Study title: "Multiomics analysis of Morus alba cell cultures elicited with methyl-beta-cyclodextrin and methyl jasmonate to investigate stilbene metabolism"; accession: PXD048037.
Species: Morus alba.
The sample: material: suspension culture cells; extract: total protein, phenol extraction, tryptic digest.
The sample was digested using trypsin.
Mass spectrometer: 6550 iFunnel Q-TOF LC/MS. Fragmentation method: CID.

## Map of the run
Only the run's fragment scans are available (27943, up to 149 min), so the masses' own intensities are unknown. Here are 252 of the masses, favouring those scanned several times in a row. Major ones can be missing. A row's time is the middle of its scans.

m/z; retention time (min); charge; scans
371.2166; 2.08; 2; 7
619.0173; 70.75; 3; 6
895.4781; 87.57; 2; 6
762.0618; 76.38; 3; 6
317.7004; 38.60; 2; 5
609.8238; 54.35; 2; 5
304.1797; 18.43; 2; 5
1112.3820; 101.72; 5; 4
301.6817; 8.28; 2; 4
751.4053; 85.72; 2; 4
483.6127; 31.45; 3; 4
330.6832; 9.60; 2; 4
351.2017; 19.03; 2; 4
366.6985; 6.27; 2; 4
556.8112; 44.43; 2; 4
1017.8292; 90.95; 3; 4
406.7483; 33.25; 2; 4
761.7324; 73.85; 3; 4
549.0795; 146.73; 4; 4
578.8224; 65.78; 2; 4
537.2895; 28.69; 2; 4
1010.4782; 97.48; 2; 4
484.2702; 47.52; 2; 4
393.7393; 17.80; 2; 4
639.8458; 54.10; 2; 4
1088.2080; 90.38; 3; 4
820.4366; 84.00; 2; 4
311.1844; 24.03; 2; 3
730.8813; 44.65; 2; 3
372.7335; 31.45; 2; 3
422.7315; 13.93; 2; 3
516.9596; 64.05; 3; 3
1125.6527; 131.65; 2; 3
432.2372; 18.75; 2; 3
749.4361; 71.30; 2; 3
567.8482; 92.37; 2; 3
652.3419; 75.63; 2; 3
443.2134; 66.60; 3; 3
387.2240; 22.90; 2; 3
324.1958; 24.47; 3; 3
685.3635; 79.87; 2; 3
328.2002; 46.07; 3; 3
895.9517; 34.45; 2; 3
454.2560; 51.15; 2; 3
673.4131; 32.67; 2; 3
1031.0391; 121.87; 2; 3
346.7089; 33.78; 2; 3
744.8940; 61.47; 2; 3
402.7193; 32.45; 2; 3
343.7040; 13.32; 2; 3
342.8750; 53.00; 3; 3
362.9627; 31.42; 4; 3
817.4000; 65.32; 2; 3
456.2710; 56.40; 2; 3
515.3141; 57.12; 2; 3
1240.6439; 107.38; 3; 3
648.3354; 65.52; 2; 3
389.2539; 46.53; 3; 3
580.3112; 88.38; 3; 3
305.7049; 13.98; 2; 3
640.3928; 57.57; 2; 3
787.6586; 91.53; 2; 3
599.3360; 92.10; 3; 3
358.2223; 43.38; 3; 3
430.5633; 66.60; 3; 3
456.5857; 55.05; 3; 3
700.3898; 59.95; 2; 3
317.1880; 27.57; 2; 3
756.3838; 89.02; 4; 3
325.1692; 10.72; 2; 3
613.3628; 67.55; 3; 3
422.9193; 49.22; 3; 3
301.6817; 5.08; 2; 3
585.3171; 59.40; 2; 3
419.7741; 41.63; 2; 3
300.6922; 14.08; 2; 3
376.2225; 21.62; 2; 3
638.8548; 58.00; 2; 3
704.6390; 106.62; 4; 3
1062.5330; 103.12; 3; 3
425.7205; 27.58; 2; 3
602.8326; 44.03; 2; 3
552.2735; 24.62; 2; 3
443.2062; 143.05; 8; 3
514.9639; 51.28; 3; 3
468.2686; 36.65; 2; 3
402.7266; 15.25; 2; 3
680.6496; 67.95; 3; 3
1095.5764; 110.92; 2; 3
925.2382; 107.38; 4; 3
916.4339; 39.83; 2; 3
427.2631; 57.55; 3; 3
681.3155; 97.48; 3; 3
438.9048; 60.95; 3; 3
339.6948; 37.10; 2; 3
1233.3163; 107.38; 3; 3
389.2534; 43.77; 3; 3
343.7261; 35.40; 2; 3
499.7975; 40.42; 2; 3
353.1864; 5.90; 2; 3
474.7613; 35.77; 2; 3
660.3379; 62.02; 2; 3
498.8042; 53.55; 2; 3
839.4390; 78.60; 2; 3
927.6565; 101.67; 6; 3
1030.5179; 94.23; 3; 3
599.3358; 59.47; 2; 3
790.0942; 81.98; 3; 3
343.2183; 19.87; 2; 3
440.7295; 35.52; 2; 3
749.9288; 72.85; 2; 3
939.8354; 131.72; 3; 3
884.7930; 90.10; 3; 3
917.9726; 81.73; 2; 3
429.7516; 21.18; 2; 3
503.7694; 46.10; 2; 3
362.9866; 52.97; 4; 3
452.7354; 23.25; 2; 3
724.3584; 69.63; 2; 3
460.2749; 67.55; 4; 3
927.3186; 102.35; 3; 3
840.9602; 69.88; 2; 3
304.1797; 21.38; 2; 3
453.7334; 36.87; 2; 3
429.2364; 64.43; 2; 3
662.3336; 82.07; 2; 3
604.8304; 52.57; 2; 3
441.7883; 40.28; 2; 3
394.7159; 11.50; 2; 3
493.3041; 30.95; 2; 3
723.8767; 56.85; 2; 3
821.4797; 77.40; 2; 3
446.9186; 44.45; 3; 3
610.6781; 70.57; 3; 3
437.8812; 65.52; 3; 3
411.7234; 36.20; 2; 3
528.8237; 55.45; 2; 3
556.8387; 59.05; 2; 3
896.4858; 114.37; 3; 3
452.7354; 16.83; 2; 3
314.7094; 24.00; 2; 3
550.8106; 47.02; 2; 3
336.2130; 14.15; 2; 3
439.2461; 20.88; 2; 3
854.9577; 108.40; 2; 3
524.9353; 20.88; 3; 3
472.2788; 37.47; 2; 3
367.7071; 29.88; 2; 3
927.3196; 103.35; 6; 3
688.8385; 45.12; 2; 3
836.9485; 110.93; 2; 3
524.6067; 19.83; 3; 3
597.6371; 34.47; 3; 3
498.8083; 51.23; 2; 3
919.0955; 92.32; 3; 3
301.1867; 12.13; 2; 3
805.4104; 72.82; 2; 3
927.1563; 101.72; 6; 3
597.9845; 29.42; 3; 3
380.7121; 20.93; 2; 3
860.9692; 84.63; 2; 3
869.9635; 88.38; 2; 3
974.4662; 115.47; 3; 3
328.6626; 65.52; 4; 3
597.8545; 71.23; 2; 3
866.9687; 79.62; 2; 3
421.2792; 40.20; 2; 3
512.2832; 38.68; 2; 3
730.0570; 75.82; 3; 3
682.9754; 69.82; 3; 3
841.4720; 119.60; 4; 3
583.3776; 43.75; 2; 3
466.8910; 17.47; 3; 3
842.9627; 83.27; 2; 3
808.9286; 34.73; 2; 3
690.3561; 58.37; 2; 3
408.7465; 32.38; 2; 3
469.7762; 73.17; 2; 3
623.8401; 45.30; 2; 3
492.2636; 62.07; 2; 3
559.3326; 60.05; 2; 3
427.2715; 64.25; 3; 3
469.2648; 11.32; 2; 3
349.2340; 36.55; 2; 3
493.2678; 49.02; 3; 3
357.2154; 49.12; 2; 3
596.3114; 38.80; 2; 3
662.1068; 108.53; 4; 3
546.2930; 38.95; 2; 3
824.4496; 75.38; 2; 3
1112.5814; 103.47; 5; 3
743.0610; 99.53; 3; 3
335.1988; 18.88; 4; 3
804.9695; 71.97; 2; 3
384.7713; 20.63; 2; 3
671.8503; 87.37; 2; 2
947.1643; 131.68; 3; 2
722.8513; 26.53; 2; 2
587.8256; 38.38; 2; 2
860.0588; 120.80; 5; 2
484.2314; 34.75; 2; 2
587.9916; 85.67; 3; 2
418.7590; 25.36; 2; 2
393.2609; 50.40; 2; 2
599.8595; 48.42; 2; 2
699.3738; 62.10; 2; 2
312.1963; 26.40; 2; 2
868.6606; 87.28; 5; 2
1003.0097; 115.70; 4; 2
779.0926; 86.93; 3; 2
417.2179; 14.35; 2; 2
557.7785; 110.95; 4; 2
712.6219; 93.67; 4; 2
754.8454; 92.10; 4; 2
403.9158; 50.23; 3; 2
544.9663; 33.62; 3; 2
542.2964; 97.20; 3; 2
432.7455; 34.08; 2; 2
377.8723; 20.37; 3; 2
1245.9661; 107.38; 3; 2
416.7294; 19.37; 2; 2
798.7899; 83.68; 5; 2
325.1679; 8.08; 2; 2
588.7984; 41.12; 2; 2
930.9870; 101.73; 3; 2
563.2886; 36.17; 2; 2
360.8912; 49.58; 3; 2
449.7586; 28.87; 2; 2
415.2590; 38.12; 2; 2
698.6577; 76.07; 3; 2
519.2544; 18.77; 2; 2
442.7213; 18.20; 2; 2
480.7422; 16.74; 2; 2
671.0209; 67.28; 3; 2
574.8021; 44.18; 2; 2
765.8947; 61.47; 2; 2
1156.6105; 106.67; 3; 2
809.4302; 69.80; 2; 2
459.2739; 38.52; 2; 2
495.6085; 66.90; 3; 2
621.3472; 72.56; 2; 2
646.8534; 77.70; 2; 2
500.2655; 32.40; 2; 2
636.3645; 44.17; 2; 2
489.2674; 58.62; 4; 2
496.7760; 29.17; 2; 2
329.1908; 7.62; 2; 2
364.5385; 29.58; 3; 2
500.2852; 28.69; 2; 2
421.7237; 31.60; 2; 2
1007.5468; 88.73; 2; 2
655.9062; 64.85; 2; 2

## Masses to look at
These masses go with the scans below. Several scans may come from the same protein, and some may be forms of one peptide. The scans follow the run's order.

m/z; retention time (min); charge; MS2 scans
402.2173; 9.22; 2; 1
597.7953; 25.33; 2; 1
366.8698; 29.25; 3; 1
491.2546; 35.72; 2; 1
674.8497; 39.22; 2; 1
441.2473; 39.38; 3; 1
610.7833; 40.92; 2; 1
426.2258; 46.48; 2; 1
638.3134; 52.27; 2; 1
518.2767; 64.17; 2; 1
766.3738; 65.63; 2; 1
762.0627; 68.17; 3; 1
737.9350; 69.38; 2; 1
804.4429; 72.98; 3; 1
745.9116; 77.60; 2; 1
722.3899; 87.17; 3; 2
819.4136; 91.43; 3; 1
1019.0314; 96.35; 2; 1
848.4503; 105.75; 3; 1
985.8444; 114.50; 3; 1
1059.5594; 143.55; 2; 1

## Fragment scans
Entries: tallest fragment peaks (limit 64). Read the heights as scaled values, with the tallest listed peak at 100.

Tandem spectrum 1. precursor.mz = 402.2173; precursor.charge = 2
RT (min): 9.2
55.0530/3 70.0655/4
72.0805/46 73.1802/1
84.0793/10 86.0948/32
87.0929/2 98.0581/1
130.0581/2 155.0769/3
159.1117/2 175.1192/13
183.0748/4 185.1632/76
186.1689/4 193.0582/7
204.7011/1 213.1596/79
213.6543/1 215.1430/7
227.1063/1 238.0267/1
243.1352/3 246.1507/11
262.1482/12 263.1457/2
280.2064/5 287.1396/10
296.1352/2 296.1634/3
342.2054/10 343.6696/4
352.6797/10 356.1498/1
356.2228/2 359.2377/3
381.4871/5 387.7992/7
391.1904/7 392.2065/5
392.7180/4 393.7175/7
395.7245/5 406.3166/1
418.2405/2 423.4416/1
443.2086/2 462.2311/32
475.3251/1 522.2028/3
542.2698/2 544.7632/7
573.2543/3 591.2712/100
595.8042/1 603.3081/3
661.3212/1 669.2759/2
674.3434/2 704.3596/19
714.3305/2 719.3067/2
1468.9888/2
Peptide: VLEAESR
Conf.: 99%
Protein: peptidylprolyl isomerase (L484_015821, W9RDP0, Morus notabilis)
Interpreted peaks: y1+ (175.1192) | y2+ (262.1482) | y3+ (391.1904) | y4+ (462.2311) | y5+ (591.2712) | y5++ (296.1352) | y6+ (704.3596) | y6++ (352.6797) | b2+ (213.1596) | b3+ (342.2054) | y5-H2O+ (573.2543) | y5-H2O++ (287.1396) | a2+ (185.1632) | int. LE (243.1352) | imm V (72.0805) | imm L/I (86.0948) | a2+ isotope (186.1689)

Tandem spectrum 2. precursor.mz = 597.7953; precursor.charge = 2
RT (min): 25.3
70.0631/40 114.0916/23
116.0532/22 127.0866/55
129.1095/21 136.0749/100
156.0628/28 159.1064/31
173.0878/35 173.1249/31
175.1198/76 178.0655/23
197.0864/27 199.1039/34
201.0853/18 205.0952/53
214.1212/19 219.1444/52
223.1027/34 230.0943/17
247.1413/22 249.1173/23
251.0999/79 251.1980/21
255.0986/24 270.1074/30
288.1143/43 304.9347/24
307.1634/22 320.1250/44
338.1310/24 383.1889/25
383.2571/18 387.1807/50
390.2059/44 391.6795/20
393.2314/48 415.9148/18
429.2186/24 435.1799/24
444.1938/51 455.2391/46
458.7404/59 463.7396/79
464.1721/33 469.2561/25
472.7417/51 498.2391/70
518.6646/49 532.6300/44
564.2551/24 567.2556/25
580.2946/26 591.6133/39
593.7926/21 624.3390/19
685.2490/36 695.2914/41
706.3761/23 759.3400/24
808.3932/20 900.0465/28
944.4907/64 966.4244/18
Peptide: YSSPEQLTNR
Conf.: 95%
Protein: Putative methionine--tRNA ligase (L484_011249, W9RLU8, Morus notabilis)
Interpreted peaks: y1+ (175.1198) | y3+ (390.2059) | y7++ (429.2186) | y8+ (944.4907) | y8++ (472.7417) | b2+ (251.0999) | b3+ (338.1310) | b4+ (435.1799) | y8-H2O++ (463.7396) | b3-H2O+ (320.1250) | a2+ (223.1027) | imm P (70.0631) | imm Y (136.0749)

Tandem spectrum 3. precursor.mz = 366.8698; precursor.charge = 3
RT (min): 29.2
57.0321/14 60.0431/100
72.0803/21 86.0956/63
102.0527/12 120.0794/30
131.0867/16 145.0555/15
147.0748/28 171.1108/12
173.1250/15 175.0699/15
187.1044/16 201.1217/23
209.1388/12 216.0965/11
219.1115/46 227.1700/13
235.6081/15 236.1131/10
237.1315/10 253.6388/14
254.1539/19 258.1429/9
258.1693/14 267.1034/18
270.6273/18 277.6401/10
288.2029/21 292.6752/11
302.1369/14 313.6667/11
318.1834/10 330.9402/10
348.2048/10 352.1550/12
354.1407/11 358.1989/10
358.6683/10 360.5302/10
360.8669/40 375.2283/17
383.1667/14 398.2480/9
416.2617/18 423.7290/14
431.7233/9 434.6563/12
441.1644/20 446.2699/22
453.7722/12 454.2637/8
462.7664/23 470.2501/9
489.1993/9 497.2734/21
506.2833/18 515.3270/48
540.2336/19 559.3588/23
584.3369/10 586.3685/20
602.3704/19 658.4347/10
Peptide: SSEHVLASLR
Conf.: 99%
Protein: Acyl-CoA-binding domain-containing protein (L484_002545, W9S9Z2, Morus notabilis)
Interpreted peaks: y2+ (288.2029) | y3+ (375.2283) | y4+ (446.2699) | y5+ (559.3588) | y6+ (658.4347) | y7++ (398.2480) | y8++ (462.7664) | y9++ (506.2833) | b2+ (175.0699) | b4+ (441.1644) | b5+ (540.2336) | b5++ (270.6273) | y9-H2O++ (497.2734) | a2+ (147.0748) | p-H2O+++ (360.8669) | int. SEH (354.1407) | imm S (60.0431) | imm V (72.0803) | imm L/I (86.0956)

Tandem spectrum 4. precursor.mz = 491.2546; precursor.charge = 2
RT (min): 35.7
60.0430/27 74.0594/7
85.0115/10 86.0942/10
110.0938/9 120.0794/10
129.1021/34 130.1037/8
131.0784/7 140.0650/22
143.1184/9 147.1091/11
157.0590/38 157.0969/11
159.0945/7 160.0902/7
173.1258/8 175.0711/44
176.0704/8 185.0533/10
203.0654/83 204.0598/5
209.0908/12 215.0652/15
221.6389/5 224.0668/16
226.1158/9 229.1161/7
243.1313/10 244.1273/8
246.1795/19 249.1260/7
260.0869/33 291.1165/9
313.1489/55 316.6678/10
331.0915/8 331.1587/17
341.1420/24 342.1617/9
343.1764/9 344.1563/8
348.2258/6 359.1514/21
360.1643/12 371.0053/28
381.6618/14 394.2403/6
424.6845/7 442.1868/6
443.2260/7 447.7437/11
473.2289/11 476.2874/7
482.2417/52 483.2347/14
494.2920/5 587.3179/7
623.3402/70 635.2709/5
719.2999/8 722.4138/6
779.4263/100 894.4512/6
Peptide: SDGVEFTVK
Conf.: 90%
Protein: peptidylprolyl isomerase (L484_015821, W9RDP0, Morus notabilis)
Interpreted peaks: y2+ (246.1795) | y4+ (494.2920) | y5+ (623.3402) | y6+ (722.4138) | y7+ (779.4263) | y8+ (894.4512) | b2+ (203.0654) | b3+ (260.0869) | b4+ (359.1514) | b6+ (635.2709) | y1-H2O+ (129.1021) | y4-H2O+ (476.2874) | b2-H2O+ (185.0533) | b4-H2O+ (341.1420) | a2+ (175.0711) | a4+ (331.1587) | p-H2O++ (482.2417) | int. GV (157.0969) | int. VE (229.1161) | imm S (60.0430) | imm T (74.0594) | imm F (120.0794) | y1-H2O+ isotope (130.1037)

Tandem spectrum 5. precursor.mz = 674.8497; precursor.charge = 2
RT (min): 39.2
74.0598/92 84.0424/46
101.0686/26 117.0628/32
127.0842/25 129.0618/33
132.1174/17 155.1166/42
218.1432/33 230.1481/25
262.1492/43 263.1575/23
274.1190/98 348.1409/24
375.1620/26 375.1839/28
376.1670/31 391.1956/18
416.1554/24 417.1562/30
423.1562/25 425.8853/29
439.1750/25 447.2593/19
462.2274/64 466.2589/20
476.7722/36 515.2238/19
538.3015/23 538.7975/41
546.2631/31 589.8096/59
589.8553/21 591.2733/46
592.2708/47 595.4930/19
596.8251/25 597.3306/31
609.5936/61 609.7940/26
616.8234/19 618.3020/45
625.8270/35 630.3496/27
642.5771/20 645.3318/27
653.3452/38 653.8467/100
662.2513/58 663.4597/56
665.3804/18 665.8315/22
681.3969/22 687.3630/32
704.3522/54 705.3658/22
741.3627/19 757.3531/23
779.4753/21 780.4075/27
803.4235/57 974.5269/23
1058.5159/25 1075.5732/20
Compared with scan 1, the neutral mass is about 545.26 Da heavier. Recurring here: that scan's y2+, y3+, y4+, y5+ and y6+.
Peptide: LC[Carbamidomethyl]TK[Carbamyl]VLEAESR
Conf.: 90%
Protein: peptidylprolyl isomerase (L484_015821, W9RDP0, Morus notabilis)
Interpreted peaks: y2+ (262.1492) | y3+ (391.1956) | y4+ (462.2274) | y5+ (591.2733) | y6+ (704.3522) | y7+ (803.4235) | y8+ (974.5269) | y9+ (1075.5732) | y10++ (618.3020) | b2+ (274.1190) | b3+ (375.1620) | b4+ (546.2631) | b5+ (645.3318) | y10-NH3++ (609.7940) | p-H2O++ (665.8315) | int. EAES (417.1562) | imm T (74.0598) | imm E-H2O (84.0424)

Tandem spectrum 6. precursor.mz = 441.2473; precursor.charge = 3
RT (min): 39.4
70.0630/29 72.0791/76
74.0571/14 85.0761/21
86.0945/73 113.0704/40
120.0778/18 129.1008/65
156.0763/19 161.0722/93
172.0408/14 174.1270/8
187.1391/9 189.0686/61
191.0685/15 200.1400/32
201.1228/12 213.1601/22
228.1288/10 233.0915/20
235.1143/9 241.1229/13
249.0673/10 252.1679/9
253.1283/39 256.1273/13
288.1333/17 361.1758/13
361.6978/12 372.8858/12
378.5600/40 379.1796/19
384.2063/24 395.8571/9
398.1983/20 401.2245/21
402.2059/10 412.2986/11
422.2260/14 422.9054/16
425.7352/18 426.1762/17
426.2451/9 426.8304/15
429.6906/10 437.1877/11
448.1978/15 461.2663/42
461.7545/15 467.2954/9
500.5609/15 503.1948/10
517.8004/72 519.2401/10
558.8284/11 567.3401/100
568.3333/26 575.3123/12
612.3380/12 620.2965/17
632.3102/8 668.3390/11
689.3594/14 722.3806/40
Peptide: GMVIAKPGTITPH
Conf.: 95%
Protein: Elongation factor Tu (L484_001831, W9S434, Morus notabilis)
Interpreted peaks: y1+ (156.0763) | y2+ (253.1283) | y7+ (722.3806) | y7++ (361.6978) | y8++ (425.7352) | y9++ (461.2663) | y10++ (517.8004) | y11++ (567.3401) | y11+++ (378.5600) | b2+ (189.0686) | b3+ (288.1333) | b4+ (401.2245) | y11-NH3++ (558.8284) | b12-NH3++ (575.3123) | a2+ (161.0722) | int. AK (200.1400) | int. VI (213.1601) | int. PGT (256.1273) | imm P (70.0630) | imm V (72.0791) | imm L/I (86.0945)

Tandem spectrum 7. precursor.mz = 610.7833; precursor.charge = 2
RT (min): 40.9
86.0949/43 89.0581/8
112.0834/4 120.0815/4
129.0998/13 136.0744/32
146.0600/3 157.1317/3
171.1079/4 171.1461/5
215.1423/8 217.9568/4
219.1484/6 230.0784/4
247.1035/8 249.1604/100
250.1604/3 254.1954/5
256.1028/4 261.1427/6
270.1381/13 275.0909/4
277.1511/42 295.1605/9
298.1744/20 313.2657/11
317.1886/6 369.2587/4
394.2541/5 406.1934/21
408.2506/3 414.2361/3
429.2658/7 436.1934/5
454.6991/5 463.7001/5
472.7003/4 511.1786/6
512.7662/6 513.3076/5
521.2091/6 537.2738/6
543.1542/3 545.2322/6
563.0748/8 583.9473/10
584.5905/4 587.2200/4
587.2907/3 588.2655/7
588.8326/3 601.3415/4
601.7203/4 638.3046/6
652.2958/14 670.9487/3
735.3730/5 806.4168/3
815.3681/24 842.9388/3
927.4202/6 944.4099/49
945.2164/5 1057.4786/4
Peptide: YIEYDTNFR
Conf.: 99%
Protein: peptidylprolyl isomerase (L484_015821, W9RDP0, Morus notabilis)
Interpreted peaks: y4+ (537.2738) | y5+ (652.2958) | y6+ (815.3681) | y7+ (944.4099) | y7++ (472.7003) | y8+ (1057.4786) | b2+ (277.1511) | b3+ (406.1934) | y7-H2O++ (463.7001) | a2+ (249.1604) | imm L/I (86.0949) | imm F (120.0815) | imm Y (136.0744)

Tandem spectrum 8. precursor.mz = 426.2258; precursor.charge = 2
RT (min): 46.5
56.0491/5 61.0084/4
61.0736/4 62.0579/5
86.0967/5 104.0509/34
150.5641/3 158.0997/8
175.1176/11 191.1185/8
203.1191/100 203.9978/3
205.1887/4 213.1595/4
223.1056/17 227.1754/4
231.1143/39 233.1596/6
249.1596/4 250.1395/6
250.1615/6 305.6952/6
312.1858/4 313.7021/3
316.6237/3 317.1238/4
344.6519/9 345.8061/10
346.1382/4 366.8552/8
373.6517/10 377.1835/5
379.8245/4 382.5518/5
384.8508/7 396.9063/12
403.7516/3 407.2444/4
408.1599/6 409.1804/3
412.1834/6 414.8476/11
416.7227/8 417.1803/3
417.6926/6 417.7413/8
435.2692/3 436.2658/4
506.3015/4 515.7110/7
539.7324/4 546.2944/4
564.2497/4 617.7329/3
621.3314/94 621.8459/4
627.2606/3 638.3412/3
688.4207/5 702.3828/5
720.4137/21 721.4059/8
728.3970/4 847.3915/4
Peptide: MVDAFLR
Conf.: 98%
Protein: Homoserine kinase (L484_013723, W9QLK0, Morus notabilis)
Interpreted peaks: y1+ (175.1176) | y3+ (435.2692) | y4+ (506.3015) | y5+ (621.3314) | y6+ (720.4137) | b2+ (231.1143) | b3+ (346.1382) | b4+ (417.1803) | b5+ (564.2497) | y6-H2O+ (702.3828) | a2+ (203.1191) | imm L/I (86.0967) | imm M (104.0509)

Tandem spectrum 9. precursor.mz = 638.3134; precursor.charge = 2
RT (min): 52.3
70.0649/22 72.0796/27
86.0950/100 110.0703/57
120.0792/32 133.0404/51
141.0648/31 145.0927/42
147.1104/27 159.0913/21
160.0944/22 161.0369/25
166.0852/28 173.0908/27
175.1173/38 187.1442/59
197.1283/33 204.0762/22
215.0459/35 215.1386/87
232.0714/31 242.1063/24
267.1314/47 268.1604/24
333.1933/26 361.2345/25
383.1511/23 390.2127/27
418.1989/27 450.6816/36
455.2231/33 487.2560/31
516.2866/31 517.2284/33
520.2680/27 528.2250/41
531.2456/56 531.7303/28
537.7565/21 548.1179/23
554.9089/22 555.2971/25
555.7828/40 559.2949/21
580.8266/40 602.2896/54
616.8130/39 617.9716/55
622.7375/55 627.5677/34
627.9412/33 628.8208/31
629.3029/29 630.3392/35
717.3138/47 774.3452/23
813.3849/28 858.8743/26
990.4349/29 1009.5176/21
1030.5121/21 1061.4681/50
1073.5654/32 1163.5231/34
Peptide: ITAC[Carbamidomethyl]LDPDGWK
Conf.: 90%
Protein: Lactoylglutathione lyase (L484_003661, W9RWM6, Morus notabilis)
Interpreted peaks: y1+ (147.1104) | y2+ (333.1933) | y3+ (390.2127) | y5+ (602.2896) | y6+ (717.3138) | y8+ (990.4349) | y9+ (1061.4681) | y9++ (531.2456) | b2+ (215.1386) | b5+ (559.2949) | y7-NH3+ (813.3849) | b2-H2O+ (197.1283) | b3-H2O+ (268.1604) | a2+ (187.1442) | p-H2O++ (629.3029) | imm P (70.0649) | imm L/I (86.0950) | imm W (159.0913)

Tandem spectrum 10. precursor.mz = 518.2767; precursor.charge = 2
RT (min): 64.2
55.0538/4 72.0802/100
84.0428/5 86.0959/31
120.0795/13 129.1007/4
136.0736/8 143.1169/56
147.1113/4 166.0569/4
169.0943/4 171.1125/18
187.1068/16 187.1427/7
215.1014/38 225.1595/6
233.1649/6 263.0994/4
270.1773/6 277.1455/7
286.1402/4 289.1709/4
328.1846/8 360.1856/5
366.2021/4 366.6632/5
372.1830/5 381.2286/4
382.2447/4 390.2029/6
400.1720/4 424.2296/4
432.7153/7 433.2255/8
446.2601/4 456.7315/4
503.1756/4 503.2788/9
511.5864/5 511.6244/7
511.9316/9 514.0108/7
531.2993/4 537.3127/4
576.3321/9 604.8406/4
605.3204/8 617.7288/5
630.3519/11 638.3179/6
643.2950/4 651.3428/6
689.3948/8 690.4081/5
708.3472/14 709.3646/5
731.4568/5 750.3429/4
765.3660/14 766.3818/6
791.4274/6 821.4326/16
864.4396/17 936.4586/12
Peptide: VDLGDIFEK
Conf.: 90%
Protein: Putative methionine--tRNA ligase (L484_011249, W9RLU8, Morus notabilis)
Interpreted peaks: y1+ (147.1113) | y6+ (708.3472) | y7+ (821.4326) | y8+ (936.4586) | b2+ (215.1014) | b3+ (328.1846) | y1-H2O+ (129.1007) | a2+ (187.1068) | int. LG-CO (143.1169) | int. LG (171.1125) | imm V (72.0802) | imm E-H2O (84.0428) | imm L/I (86.0959) | imm F (120.0795)

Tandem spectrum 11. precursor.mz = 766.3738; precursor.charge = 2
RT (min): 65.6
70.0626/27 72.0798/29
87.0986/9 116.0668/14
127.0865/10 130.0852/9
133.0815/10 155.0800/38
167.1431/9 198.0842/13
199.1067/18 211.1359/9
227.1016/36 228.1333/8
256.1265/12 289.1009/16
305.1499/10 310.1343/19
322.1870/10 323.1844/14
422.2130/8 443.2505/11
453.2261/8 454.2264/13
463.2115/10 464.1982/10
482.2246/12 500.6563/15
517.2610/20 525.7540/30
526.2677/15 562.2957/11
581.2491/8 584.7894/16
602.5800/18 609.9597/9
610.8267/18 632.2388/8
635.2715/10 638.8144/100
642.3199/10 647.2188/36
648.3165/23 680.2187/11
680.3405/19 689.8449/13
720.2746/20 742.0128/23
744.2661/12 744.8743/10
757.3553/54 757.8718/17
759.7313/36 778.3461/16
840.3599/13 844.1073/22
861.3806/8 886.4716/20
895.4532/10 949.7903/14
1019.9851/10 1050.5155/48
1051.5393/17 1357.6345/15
Peptide: GPTPEPLC[Carbamidomethyl]QVMFR
Conf.: 99%
Protein: Lactoylglutathione lyase (L484_003661, W9RWM6, Morus notabilis)
Interpreted peaks: y2+ (322.1870) | y3+ (453.2261) | y8+ (1050.5155) | y10++ (638.8144) | b2+ (155.0800) | b3+ (256.1265) | b5+ (482.2246) | b12+ (1357.6345) | y8-NH3++ (517.2610) | y11-H2O++ (680.3405) | a2+ (127.0865) | a3+ (228.1333) | a5+ (454.2264) | p-H2O++ (757.3553) | p-NH3++ (757.8718) | imm P (70.0626) | imm V (72.0798)

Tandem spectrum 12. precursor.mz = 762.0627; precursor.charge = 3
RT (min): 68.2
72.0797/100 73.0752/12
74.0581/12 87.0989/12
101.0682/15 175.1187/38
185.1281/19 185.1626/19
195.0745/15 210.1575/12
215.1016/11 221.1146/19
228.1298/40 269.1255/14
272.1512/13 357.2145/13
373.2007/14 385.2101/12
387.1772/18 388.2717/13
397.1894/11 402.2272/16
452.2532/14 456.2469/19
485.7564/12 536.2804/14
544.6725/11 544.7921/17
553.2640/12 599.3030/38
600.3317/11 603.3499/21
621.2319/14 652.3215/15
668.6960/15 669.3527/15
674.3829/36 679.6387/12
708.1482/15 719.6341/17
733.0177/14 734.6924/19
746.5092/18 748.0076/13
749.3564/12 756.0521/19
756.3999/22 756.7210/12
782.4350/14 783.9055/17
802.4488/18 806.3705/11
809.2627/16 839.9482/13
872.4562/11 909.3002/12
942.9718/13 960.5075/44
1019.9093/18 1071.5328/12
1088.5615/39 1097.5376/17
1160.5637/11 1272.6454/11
Peptide: IAEAANVLEEGVQGTQASEIVR
Conf.: 99%
Protein: Formation of crista junctions protein 1 (L484_020130, W9RBA3, Morus notabilis)
Interpreted peaks: y1+ (175.1187) | y5+ (603.3499) | y6+ (674.3829) | y7+ (802.4488) | y8++ (452.2532) | y9+ (960.5075) | y10+ (1088.5615) | y10++ (544.7921) | b2+ (185.1281) | b4+ (385.2101) | b5+ (456.2469) | b7+ (669.3527) | b8+ (782.4350) | b11+ (1097.5376) | y10-NH3+ (1071.5328) | y10-NH3++ (536.2804) | b6-NH3+ (553.2640) | b7-NH3+ (652.3215) | a4+ (357.2145) | p-H2O+++ (756.0521) | p-NH3+++ (756.3999) | imm V (72.0797)

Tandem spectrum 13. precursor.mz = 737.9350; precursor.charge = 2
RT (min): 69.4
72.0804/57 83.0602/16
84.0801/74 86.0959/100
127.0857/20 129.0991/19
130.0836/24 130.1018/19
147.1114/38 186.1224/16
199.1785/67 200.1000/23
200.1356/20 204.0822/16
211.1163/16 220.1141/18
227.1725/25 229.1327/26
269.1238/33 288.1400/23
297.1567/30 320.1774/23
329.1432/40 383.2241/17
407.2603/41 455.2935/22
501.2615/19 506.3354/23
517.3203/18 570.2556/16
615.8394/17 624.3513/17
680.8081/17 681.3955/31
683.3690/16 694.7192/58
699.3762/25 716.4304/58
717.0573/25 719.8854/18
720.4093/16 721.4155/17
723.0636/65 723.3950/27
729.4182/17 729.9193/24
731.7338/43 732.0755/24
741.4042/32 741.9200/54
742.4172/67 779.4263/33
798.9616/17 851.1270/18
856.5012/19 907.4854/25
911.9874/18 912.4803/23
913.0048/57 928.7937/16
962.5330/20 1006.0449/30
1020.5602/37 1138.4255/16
Peptide: LIGK[Carbamyl]LQDGTVFLK
Conf.: 90%
Protein: peptidylprolyl isomerase (L484_015821, W9RDP0, Morus notabilis)
Interpreted peaks: y1+ (147.1114) | y3+ (407.2603) | y4+ (506.3354) | y7+ (779.4263) | y8+ (907.4854) | y9+ (1020.5602) | y12++ (681.3955) | b2+ (227.1725) | b4+ (455.2935) | y1-NH3+ (130.0836) | y11-H2O++ (615.8394) | a2+ (199.1785) | p-NH3++ (729.4182) | imm V (72.0804) | imm K-NH3 (84.0801) | imm L/I (86.0959) | p-NH3++ isotope (729.9193)

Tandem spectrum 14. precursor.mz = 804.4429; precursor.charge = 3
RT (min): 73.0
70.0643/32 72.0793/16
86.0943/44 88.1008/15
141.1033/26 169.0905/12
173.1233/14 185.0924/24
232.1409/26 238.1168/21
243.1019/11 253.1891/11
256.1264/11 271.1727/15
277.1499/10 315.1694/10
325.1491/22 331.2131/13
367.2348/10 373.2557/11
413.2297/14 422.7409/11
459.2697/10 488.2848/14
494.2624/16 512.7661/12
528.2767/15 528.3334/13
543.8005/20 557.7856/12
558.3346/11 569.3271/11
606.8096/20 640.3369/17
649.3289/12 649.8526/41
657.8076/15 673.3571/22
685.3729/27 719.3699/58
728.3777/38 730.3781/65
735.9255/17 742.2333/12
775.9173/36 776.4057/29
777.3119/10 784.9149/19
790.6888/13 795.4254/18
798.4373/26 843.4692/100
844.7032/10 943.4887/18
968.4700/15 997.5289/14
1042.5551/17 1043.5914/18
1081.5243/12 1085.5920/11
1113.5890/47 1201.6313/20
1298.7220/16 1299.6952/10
Peptide: APVVDKDAFVAPSASIIGDVQVGR
Conf.: 90%
Protein: Gamma carbonic anhydrase 1 (L484_009014, W9RQB8, Morus notabilis)
Interpreted peaks: y2+ (232.1409) | y3+ (331.2131) | y4+ (459.2697) | y5+ (558.3346) | y6+ (673.3571) | y7+ (730.3781) | y8+ (843.4692) | y10+ (1043.5914) | y12+ (1201.6313) | y13+ (1298.7220) | y13++ (649.8526) | y14++ (685.3729) | b4+ (367.2348) | b9+ (943.4887) | b10+ (1042.5551) | b11+ (1113.5890) | b15++ (728.3777) | b16++ (784.9149) | y8-H2O++ (413.2297) | b13-H2O++ (640.3369) | b15-H2O++ (719.3699) | b16-H2O++ (775.9173) | b16-NH3++ (776.4057) | a2+ (141.1033) | a11+ (1085.5920) | p-H2O+++ (798.4373) | int. PS (185.0924) | int. PSASII (569.3271) | imm P (70.0643) | imm V (72.0793) | imm L/I (86.0943)

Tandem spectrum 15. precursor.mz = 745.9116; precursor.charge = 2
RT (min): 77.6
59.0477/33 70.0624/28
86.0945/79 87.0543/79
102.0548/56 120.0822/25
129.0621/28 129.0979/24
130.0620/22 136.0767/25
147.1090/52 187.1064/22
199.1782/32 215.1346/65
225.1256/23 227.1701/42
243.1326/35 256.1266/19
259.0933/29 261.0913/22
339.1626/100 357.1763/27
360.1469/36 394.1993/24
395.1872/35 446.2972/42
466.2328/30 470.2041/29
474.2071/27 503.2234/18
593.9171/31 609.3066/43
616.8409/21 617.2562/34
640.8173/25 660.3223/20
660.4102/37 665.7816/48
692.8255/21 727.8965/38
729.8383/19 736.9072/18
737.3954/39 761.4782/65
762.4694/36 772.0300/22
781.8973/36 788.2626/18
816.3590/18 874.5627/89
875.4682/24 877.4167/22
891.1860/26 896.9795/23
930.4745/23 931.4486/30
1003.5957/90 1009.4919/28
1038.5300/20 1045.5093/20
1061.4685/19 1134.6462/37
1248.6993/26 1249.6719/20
Peptide: ELNMELTTISVLK
Conf.: 99%
Protein: Putative methionine--tRNA ligase (L484_011249, W9RLU8, Morus notabilis)
Interpreted peaks: y4+ (446.2972) | y7+ (761.4782) | y8+ (874.5627) | y9+ (1003.5957) | y10+ (1134.6462) | y11+ (1248.6993) | b2+ (243.1326) | b3+ (357.1763) | b5+ (617.2562) | b9+ (1045.5093) | b2-H2O+ (225.1256) | b3-H2O+ (339.1626) | b4-H2O+ (470.2041) | a1+ (102.0548) | p-H2O++ (736.9072) | p-NH3++ (737.3954) | imm L/I (86.0945) | imm N (87.0543)

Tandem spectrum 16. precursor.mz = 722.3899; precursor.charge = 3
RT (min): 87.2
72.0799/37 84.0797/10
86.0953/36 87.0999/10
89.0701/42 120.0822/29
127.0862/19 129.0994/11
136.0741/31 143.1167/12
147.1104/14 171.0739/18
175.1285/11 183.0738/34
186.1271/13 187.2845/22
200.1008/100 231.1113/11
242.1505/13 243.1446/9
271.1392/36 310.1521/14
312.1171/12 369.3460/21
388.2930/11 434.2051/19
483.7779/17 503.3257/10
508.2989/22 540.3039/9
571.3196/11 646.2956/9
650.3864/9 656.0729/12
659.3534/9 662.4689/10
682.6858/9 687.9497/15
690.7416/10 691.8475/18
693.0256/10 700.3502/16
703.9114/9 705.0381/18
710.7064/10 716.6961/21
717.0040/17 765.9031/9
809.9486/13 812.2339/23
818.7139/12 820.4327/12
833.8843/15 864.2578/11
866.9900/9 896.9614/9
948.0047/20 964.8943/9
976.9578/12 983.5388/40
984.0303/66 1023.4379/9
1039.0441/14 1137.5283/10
Peptide: AQAYIQLADLDLAEFDIKK
Conf.: 90%
Protein: peptidylprolyl isomerase (L484_015821, W9RDP0, Morus notabilis)
Interpreted peaks: y1+ (147.1104) | y3+ (388.2930) | y4+ (503.3257) | y5+ (650.3864) | y14++ (809.9486) | y16++ (948.0047) | y17++ (983.5388) | b2+ (200.1008) | b3+ (271.1392) | b4+ (434.2051) | y18-NH3++ (1039.0441) | b2-NH3+ (183.0738) | a3+ (243.1446) | imm K-NH3 (84.0797) | imm L/I (86.0953) | imm F (120.0822) | imm Y (136.0741)

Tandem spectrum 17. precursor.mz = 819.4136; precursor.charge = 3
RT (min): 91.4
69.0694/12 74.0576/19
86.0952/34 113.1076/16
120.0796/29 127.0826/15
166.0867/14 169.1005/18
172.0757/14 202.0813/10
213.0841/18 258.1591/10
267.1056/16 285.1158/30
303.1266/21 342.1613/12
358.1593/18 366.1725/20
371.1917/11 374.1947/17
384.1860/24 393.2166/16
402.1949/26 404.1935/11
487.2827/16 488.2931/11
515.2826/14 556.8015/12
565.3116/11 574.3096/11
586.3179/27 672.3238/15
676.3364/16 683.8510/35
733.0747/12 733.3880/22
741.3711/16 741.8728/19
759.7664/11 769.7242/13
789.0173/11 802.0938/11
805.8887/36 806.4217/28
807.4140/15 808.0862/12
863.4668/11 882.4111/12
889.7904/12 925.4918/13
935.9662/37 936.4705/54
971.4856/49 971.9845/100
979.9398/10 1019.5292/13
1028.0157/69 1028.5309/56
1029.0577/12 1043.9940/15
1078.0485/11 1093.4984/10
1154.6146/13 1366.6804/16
Peptide: GGSTVIAFIEDPDGYKFELLER
Conf.: 90%
Protein: Lactoylglutathione lyase (L484_003661, W9RWM6, Morus notabilis)
Interpreted peaks: y9+ (1154.6146) | y11+ (1366.6804) | y11++ (683.8510) | y12++ (741.3711) | y13++ (805.8887) | y15++ (935.9662) | y16++ (971.4856) | y17++ (1028.0157) | b3+ (202.0813) | b4+ (303.1266) | b5+ (402.1949) | b6+ (515.2826) | b7+ (586.3179) | b8+ (733.3880) | y17-NH3++ (1019.5292) | b4-H2O+ (285.1158) | b5-H2O+ (384.1860) | a6+ (487.2827) | int. IED (358.1593) | imm L/I (86.0952) | imm F (120.0796) | y12++ isotope (741.8728) | y15++ isotope (936.4705) | y16++ isotope (971.9845)

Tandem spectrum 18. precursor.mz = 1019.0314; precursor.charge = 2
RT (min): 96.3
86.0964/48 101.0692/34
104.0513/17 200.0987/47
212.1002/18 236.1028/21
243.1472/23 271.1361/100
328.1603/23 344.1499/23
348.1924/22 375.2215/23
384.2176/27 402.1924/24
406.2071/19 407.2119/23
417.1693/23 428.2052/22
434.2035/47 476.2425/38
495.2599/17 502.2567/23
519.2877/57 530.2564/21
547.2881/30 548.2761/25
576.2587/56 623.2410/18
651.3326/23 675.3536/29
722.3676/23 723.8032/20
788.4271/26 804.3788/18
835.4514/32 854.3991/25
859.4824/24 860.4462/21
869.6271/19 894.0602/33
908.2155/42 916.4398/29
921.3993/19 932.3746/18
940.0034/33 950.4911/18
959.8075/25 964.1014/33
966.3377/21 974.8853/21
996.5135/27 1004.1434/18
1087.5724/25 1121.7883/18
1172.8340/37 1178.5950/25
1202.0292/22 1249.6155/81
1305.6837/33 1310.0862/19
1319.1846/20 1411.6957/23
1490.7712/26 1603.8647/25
Compared with scan 16, the neutral mass is about 128.10 Da lighter. The peaks in common include scan 16's b3+ and b4+. Shifted by that mass: that scan's y4+ to 375.2215 (y3+ here).
Peptide: AQAYIQLADLDLAEFDIK
Conf.: 99%
Protein: peptidylprolyl isomerase (L484_015821, W9RDP0, Morus notabilis)
Interpreted peaks: y3+ (375.2215) | y5+ (651.3326) | y6+ (722.3676) | y7+ (835.4514) | y8+ (950.4911) | y10+ (1178.5950) | y11+ (1249.6155) | y13+ (1490.7712) | y14+ (1603.8647) | b3+ (271.1361) | b4+ (434.2035) | b5+ (547.2881) | b6+ (675.3536) | b7+ (788.4271) | b8+ (859.4824) | b10+ (1087.5724) | b4-NH3+ (417.1693) | b5-NH3+ (530.2564) | a3+ (243.1472) | a4+ (406.2071) | a5+ (519.2877) | int. AYI (348.1924) | imm L/I (86.0964) | imm Q (101.0692)

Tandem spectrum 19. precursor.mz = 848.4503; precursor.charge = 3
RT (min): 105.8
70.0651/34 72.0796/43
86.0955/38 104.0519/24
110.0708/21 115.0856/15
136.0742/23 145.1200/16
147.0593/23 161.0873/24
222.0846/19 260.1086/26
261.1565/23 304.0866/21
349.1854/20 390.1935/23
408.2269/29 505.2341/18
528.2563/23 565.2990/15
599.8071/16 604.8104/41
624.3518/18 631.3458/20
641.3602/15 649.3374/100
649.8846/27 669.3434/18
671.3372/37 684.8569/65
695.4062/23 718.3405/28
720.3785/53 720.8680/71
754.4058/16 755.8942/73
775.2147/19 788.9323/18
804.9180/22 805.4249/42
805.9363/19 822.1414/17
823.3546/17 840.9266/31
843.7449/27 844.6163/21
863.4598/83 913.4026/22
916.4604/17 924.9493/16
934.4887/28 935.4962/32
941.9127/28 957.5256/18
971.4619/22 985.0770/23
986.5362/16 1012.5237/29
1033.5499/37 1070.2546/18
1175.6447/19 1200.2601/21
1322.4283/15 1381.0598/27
Peptide: GLPLGSGLGSSAASAAAAAVAVNEIFGGK
Conf.: 90%
Protein: Homoserine kinase (L484_013723, W9QLK0, Morus notabilis)
Interpreted peaks: y3+ (261.1565) | y4+ (408.2269) | y8+ (863.4598) | y9+ (934.4887) | y10+ (1033.5499) | y12+ (1175.6447) | b8+ (695.4062) | y21-NH3++ (916.4604) | imm P (70.0651) | imm V (72.0796) | imm L/I (86.0955) | y9+ isotope (935.4962)

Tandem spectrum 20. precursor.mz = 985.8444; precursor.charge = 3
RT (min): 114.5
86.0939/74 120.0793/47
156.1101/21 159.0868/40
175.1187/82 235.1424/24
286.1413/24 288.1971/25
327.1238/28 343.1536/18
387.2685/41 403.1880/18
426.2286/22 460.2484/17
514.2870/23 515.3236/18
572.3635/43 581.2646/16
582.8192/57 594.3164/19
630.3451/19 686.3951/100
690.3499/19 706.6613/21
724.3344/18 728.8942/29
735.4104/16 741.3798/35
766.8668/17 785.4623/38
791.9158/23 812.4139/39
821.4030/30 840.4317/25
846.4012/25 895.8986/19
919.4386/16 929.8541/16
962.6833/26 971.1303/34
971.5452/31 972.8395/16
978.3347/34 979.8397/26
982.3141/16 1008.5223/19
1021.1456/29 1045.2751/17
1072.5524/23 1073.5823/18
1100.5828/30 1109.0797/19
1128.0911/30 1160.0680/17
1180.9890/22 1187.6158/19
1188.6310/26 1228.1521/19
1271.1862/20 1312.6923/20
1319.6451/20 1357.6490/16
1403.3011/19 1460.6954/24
Peptide: LGEVQDVAPVVGFLASDASEWVNGQVIR
Conf.: 90%
Protein: Short-chain type (L484_002836, W9QIF4, Morus notabilis)
Interpreted peaks: y1+ (175.1187) | y3+ (387.2685) | y4+ (515.3236) | y6+ (686.3951) | y7+ (785.4623) | y8+ (971.5452) | y9+ (1100.5828) | y10+ (1187.6158) | y10++ (594.3164) | y13+ (1460.6954) | y20++ (1072.5524) | b7+ (741.3798) | b8+ (812.4139) | b10+ (1008.5223) | p-H2O+++ (979.8397) | int. GEV (286.1413) | imm L/I (86.0939) | imm F (120.0793)

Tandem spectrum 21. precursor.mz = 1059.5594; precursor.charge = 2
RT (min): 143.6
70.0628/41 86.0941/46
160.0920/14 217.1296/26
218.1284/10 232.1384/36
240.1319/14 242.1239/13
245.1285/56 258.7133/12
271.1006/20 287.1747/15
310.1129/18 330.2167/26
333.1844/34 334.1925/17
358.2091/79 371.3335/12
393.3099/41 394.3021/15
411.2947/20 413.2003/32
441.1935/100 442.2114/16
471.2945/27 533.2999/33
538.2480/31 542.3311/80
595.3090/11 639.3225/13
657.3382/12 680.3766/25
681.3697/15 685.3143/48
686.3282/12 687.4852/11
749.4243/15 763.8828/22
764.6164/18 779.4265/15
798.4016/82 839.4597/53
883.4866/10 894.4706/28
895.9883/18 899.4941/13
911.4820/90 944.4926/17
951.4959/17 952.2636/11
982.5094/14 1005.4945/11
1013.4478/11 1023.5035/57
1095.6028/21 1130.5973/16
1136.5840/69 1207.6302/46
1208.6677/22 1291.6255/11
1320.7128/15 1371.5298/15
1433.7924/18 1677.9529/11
Peptide: [Gln->pyro-Glu]-QTDLPFLLAIEDVFSITGR
Conf.: 99%
Protein: Elongation factor Tu (L484_001831, W9S434, Morus notabilis)
Interpreted peaks: y2+ (232.1384) | y3+ (333.1844) | y5+ (533.2999) | y6+ (680.3766) | y7+ (779.4265) | y8+ (894.4706) | y9+ (1023.5035) | y10+ (1136.5840) | y11+ (1207.6302) | y12+ (1320.7128) | y13+ (1433.7924) | y15++ (839.4597) | y16++ (895.9883) | b4+ (441.1935) | b5+ (538.2480) | b6+ (685.3143) | b7+ (798.4016) | b8+ (911.4820) | b9+ (982.5094) | b10+ (1095.6028) | y9-H2O+ (1005.4945) | y11-H2O++ (595.3090) | y17-H2O++ (944.4926) | a4+ (413.2003) | a8+ (883.4866) | int. PF (245.1285) | int. LPF (358.2091) | int. LLAI (411.2947) | int. LPFL (471.2945) | int. PFLLA (542.3311) | imm P (70.0628) | imm L/I (86.0941)

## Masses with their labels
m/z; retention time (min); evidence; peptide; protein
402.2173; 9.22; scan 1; VLEAESR; peptidylprolyl isomerase (W9RDP0)
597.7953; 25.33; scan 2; YSSPEQLTNR; Putative methionine--tRNA ligase (W9RLU8)
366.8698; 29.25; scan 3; SSEHVLASLR; Acyl-CoA-binding domain-containing protein (W9S9Z2)
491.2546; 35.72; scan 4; SDGVEFTVK; peptidylprolyl isomerase (W9RDP0)
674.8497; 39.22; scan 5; LC[Carbamidomethyl]TK[Carbamyl]VLEAESR; peptidylprolyl isomerase (W9RDP0)
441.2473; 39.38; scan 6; GMVIAKPGTITPH; Elongation factor Tu (W9S434)
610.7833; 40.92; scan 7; YIEYDTNFR; peptidylprolyl isomerase (W9RDP0)
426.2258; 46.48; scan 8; MVDAFLR; Homoserine kinase (W9QLK0)
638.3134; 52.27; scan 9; ITAC[Carbamidomethyl]LDPDGWK; Lactoylglutathione lyase (W9RWM6)
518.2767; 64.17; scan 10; VDLGDIFEK; Putative methionine--tRNA ligase (W9RLU8)
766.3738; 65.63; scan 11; GPTPEPLC[Carbamidomethyl]QVMFR; Lactoylglutathione lyase (W9RWM6)
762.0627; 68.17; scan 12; IAEAANVLEEGVQGTQASEIVR; Formation of crista junctions protein 1 (W9RBA3)
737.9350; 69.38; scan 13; LIGK[Carbamyl]LQDGTVFLK; peptidylprolyl isomerase (W9RDP0)
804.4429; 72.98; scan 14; APVVDKDAFVAPSASIIGDVQVGR; Gamma carbonic anhydrase 1 (W9RQB8)
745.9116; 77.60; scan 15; ELNMELTTISVLK; Putative methionine--tRNA ligase (W9RLU8)
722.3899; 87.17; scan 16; AQAYIQLADLDLAEFDIKK; peptidylprolyl isomerase (W9RDP0)
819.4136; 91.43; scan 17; GGSTVIAFIEDPDGYKFELLER; Lactoylglutathione lyase (W9RWM6)
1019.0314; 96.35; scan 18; AQAYIQLADLDLAEFDIK; peptidylprolyl isomerase (W9RDP0)
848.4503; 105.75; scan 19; GLPLGSGLGSSAASAAAAAVAVNEIFGGK; Homoserine kinase (W9QLK0)
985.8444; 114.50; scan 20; LGEVQDVAPVVGFLASDASEWVNGQVIR; Short-chain type (W9QIF4)
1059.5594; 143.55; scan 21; [Gln->pyro-Glu]-QTDLPFLLAIEDVFSITGR; Elongation factor Tu (W9S434)

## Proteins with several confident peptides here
- Scans 1, 4, 5, 7, 13, 16 and 18: 7 peptides of peptidylprolyl isomerase (L484_015821, W9RDP0, Morus notabilis). These scans cover residues 194-202, 297-309, 410-418, 452-462 and 471-489 of its 547 residues.
- Scans 2, 10 and 15: 3 peptides of Putative methionine--tRNA ligase (L484_011249, W9RLU8, Morus notabilis). These scans cover residues 72-84, 130-138 and 264-273 of its 380 residues.
- Scans 6 and 21: 2 peptides of Elongation factor Tu (L484_001831, W9S434, Morus notabilis). These scans cover residues 288-306 and 372-384 of its 481 residues.
- Scans 8 and 19: 2 peptides of Homoserine kinase (L484_013723, W9QLK0, Morus notabilis). These scans cover residues 140-168 and 336-342 of its 368 residues.
- Scans 9, 11 and 17: 3 peptides of Lactoylglutathione lyase (L484_003661, W9RWM6, Morus notabilis). These scans cover residues 187-221 and 322-332 of its 346 residues.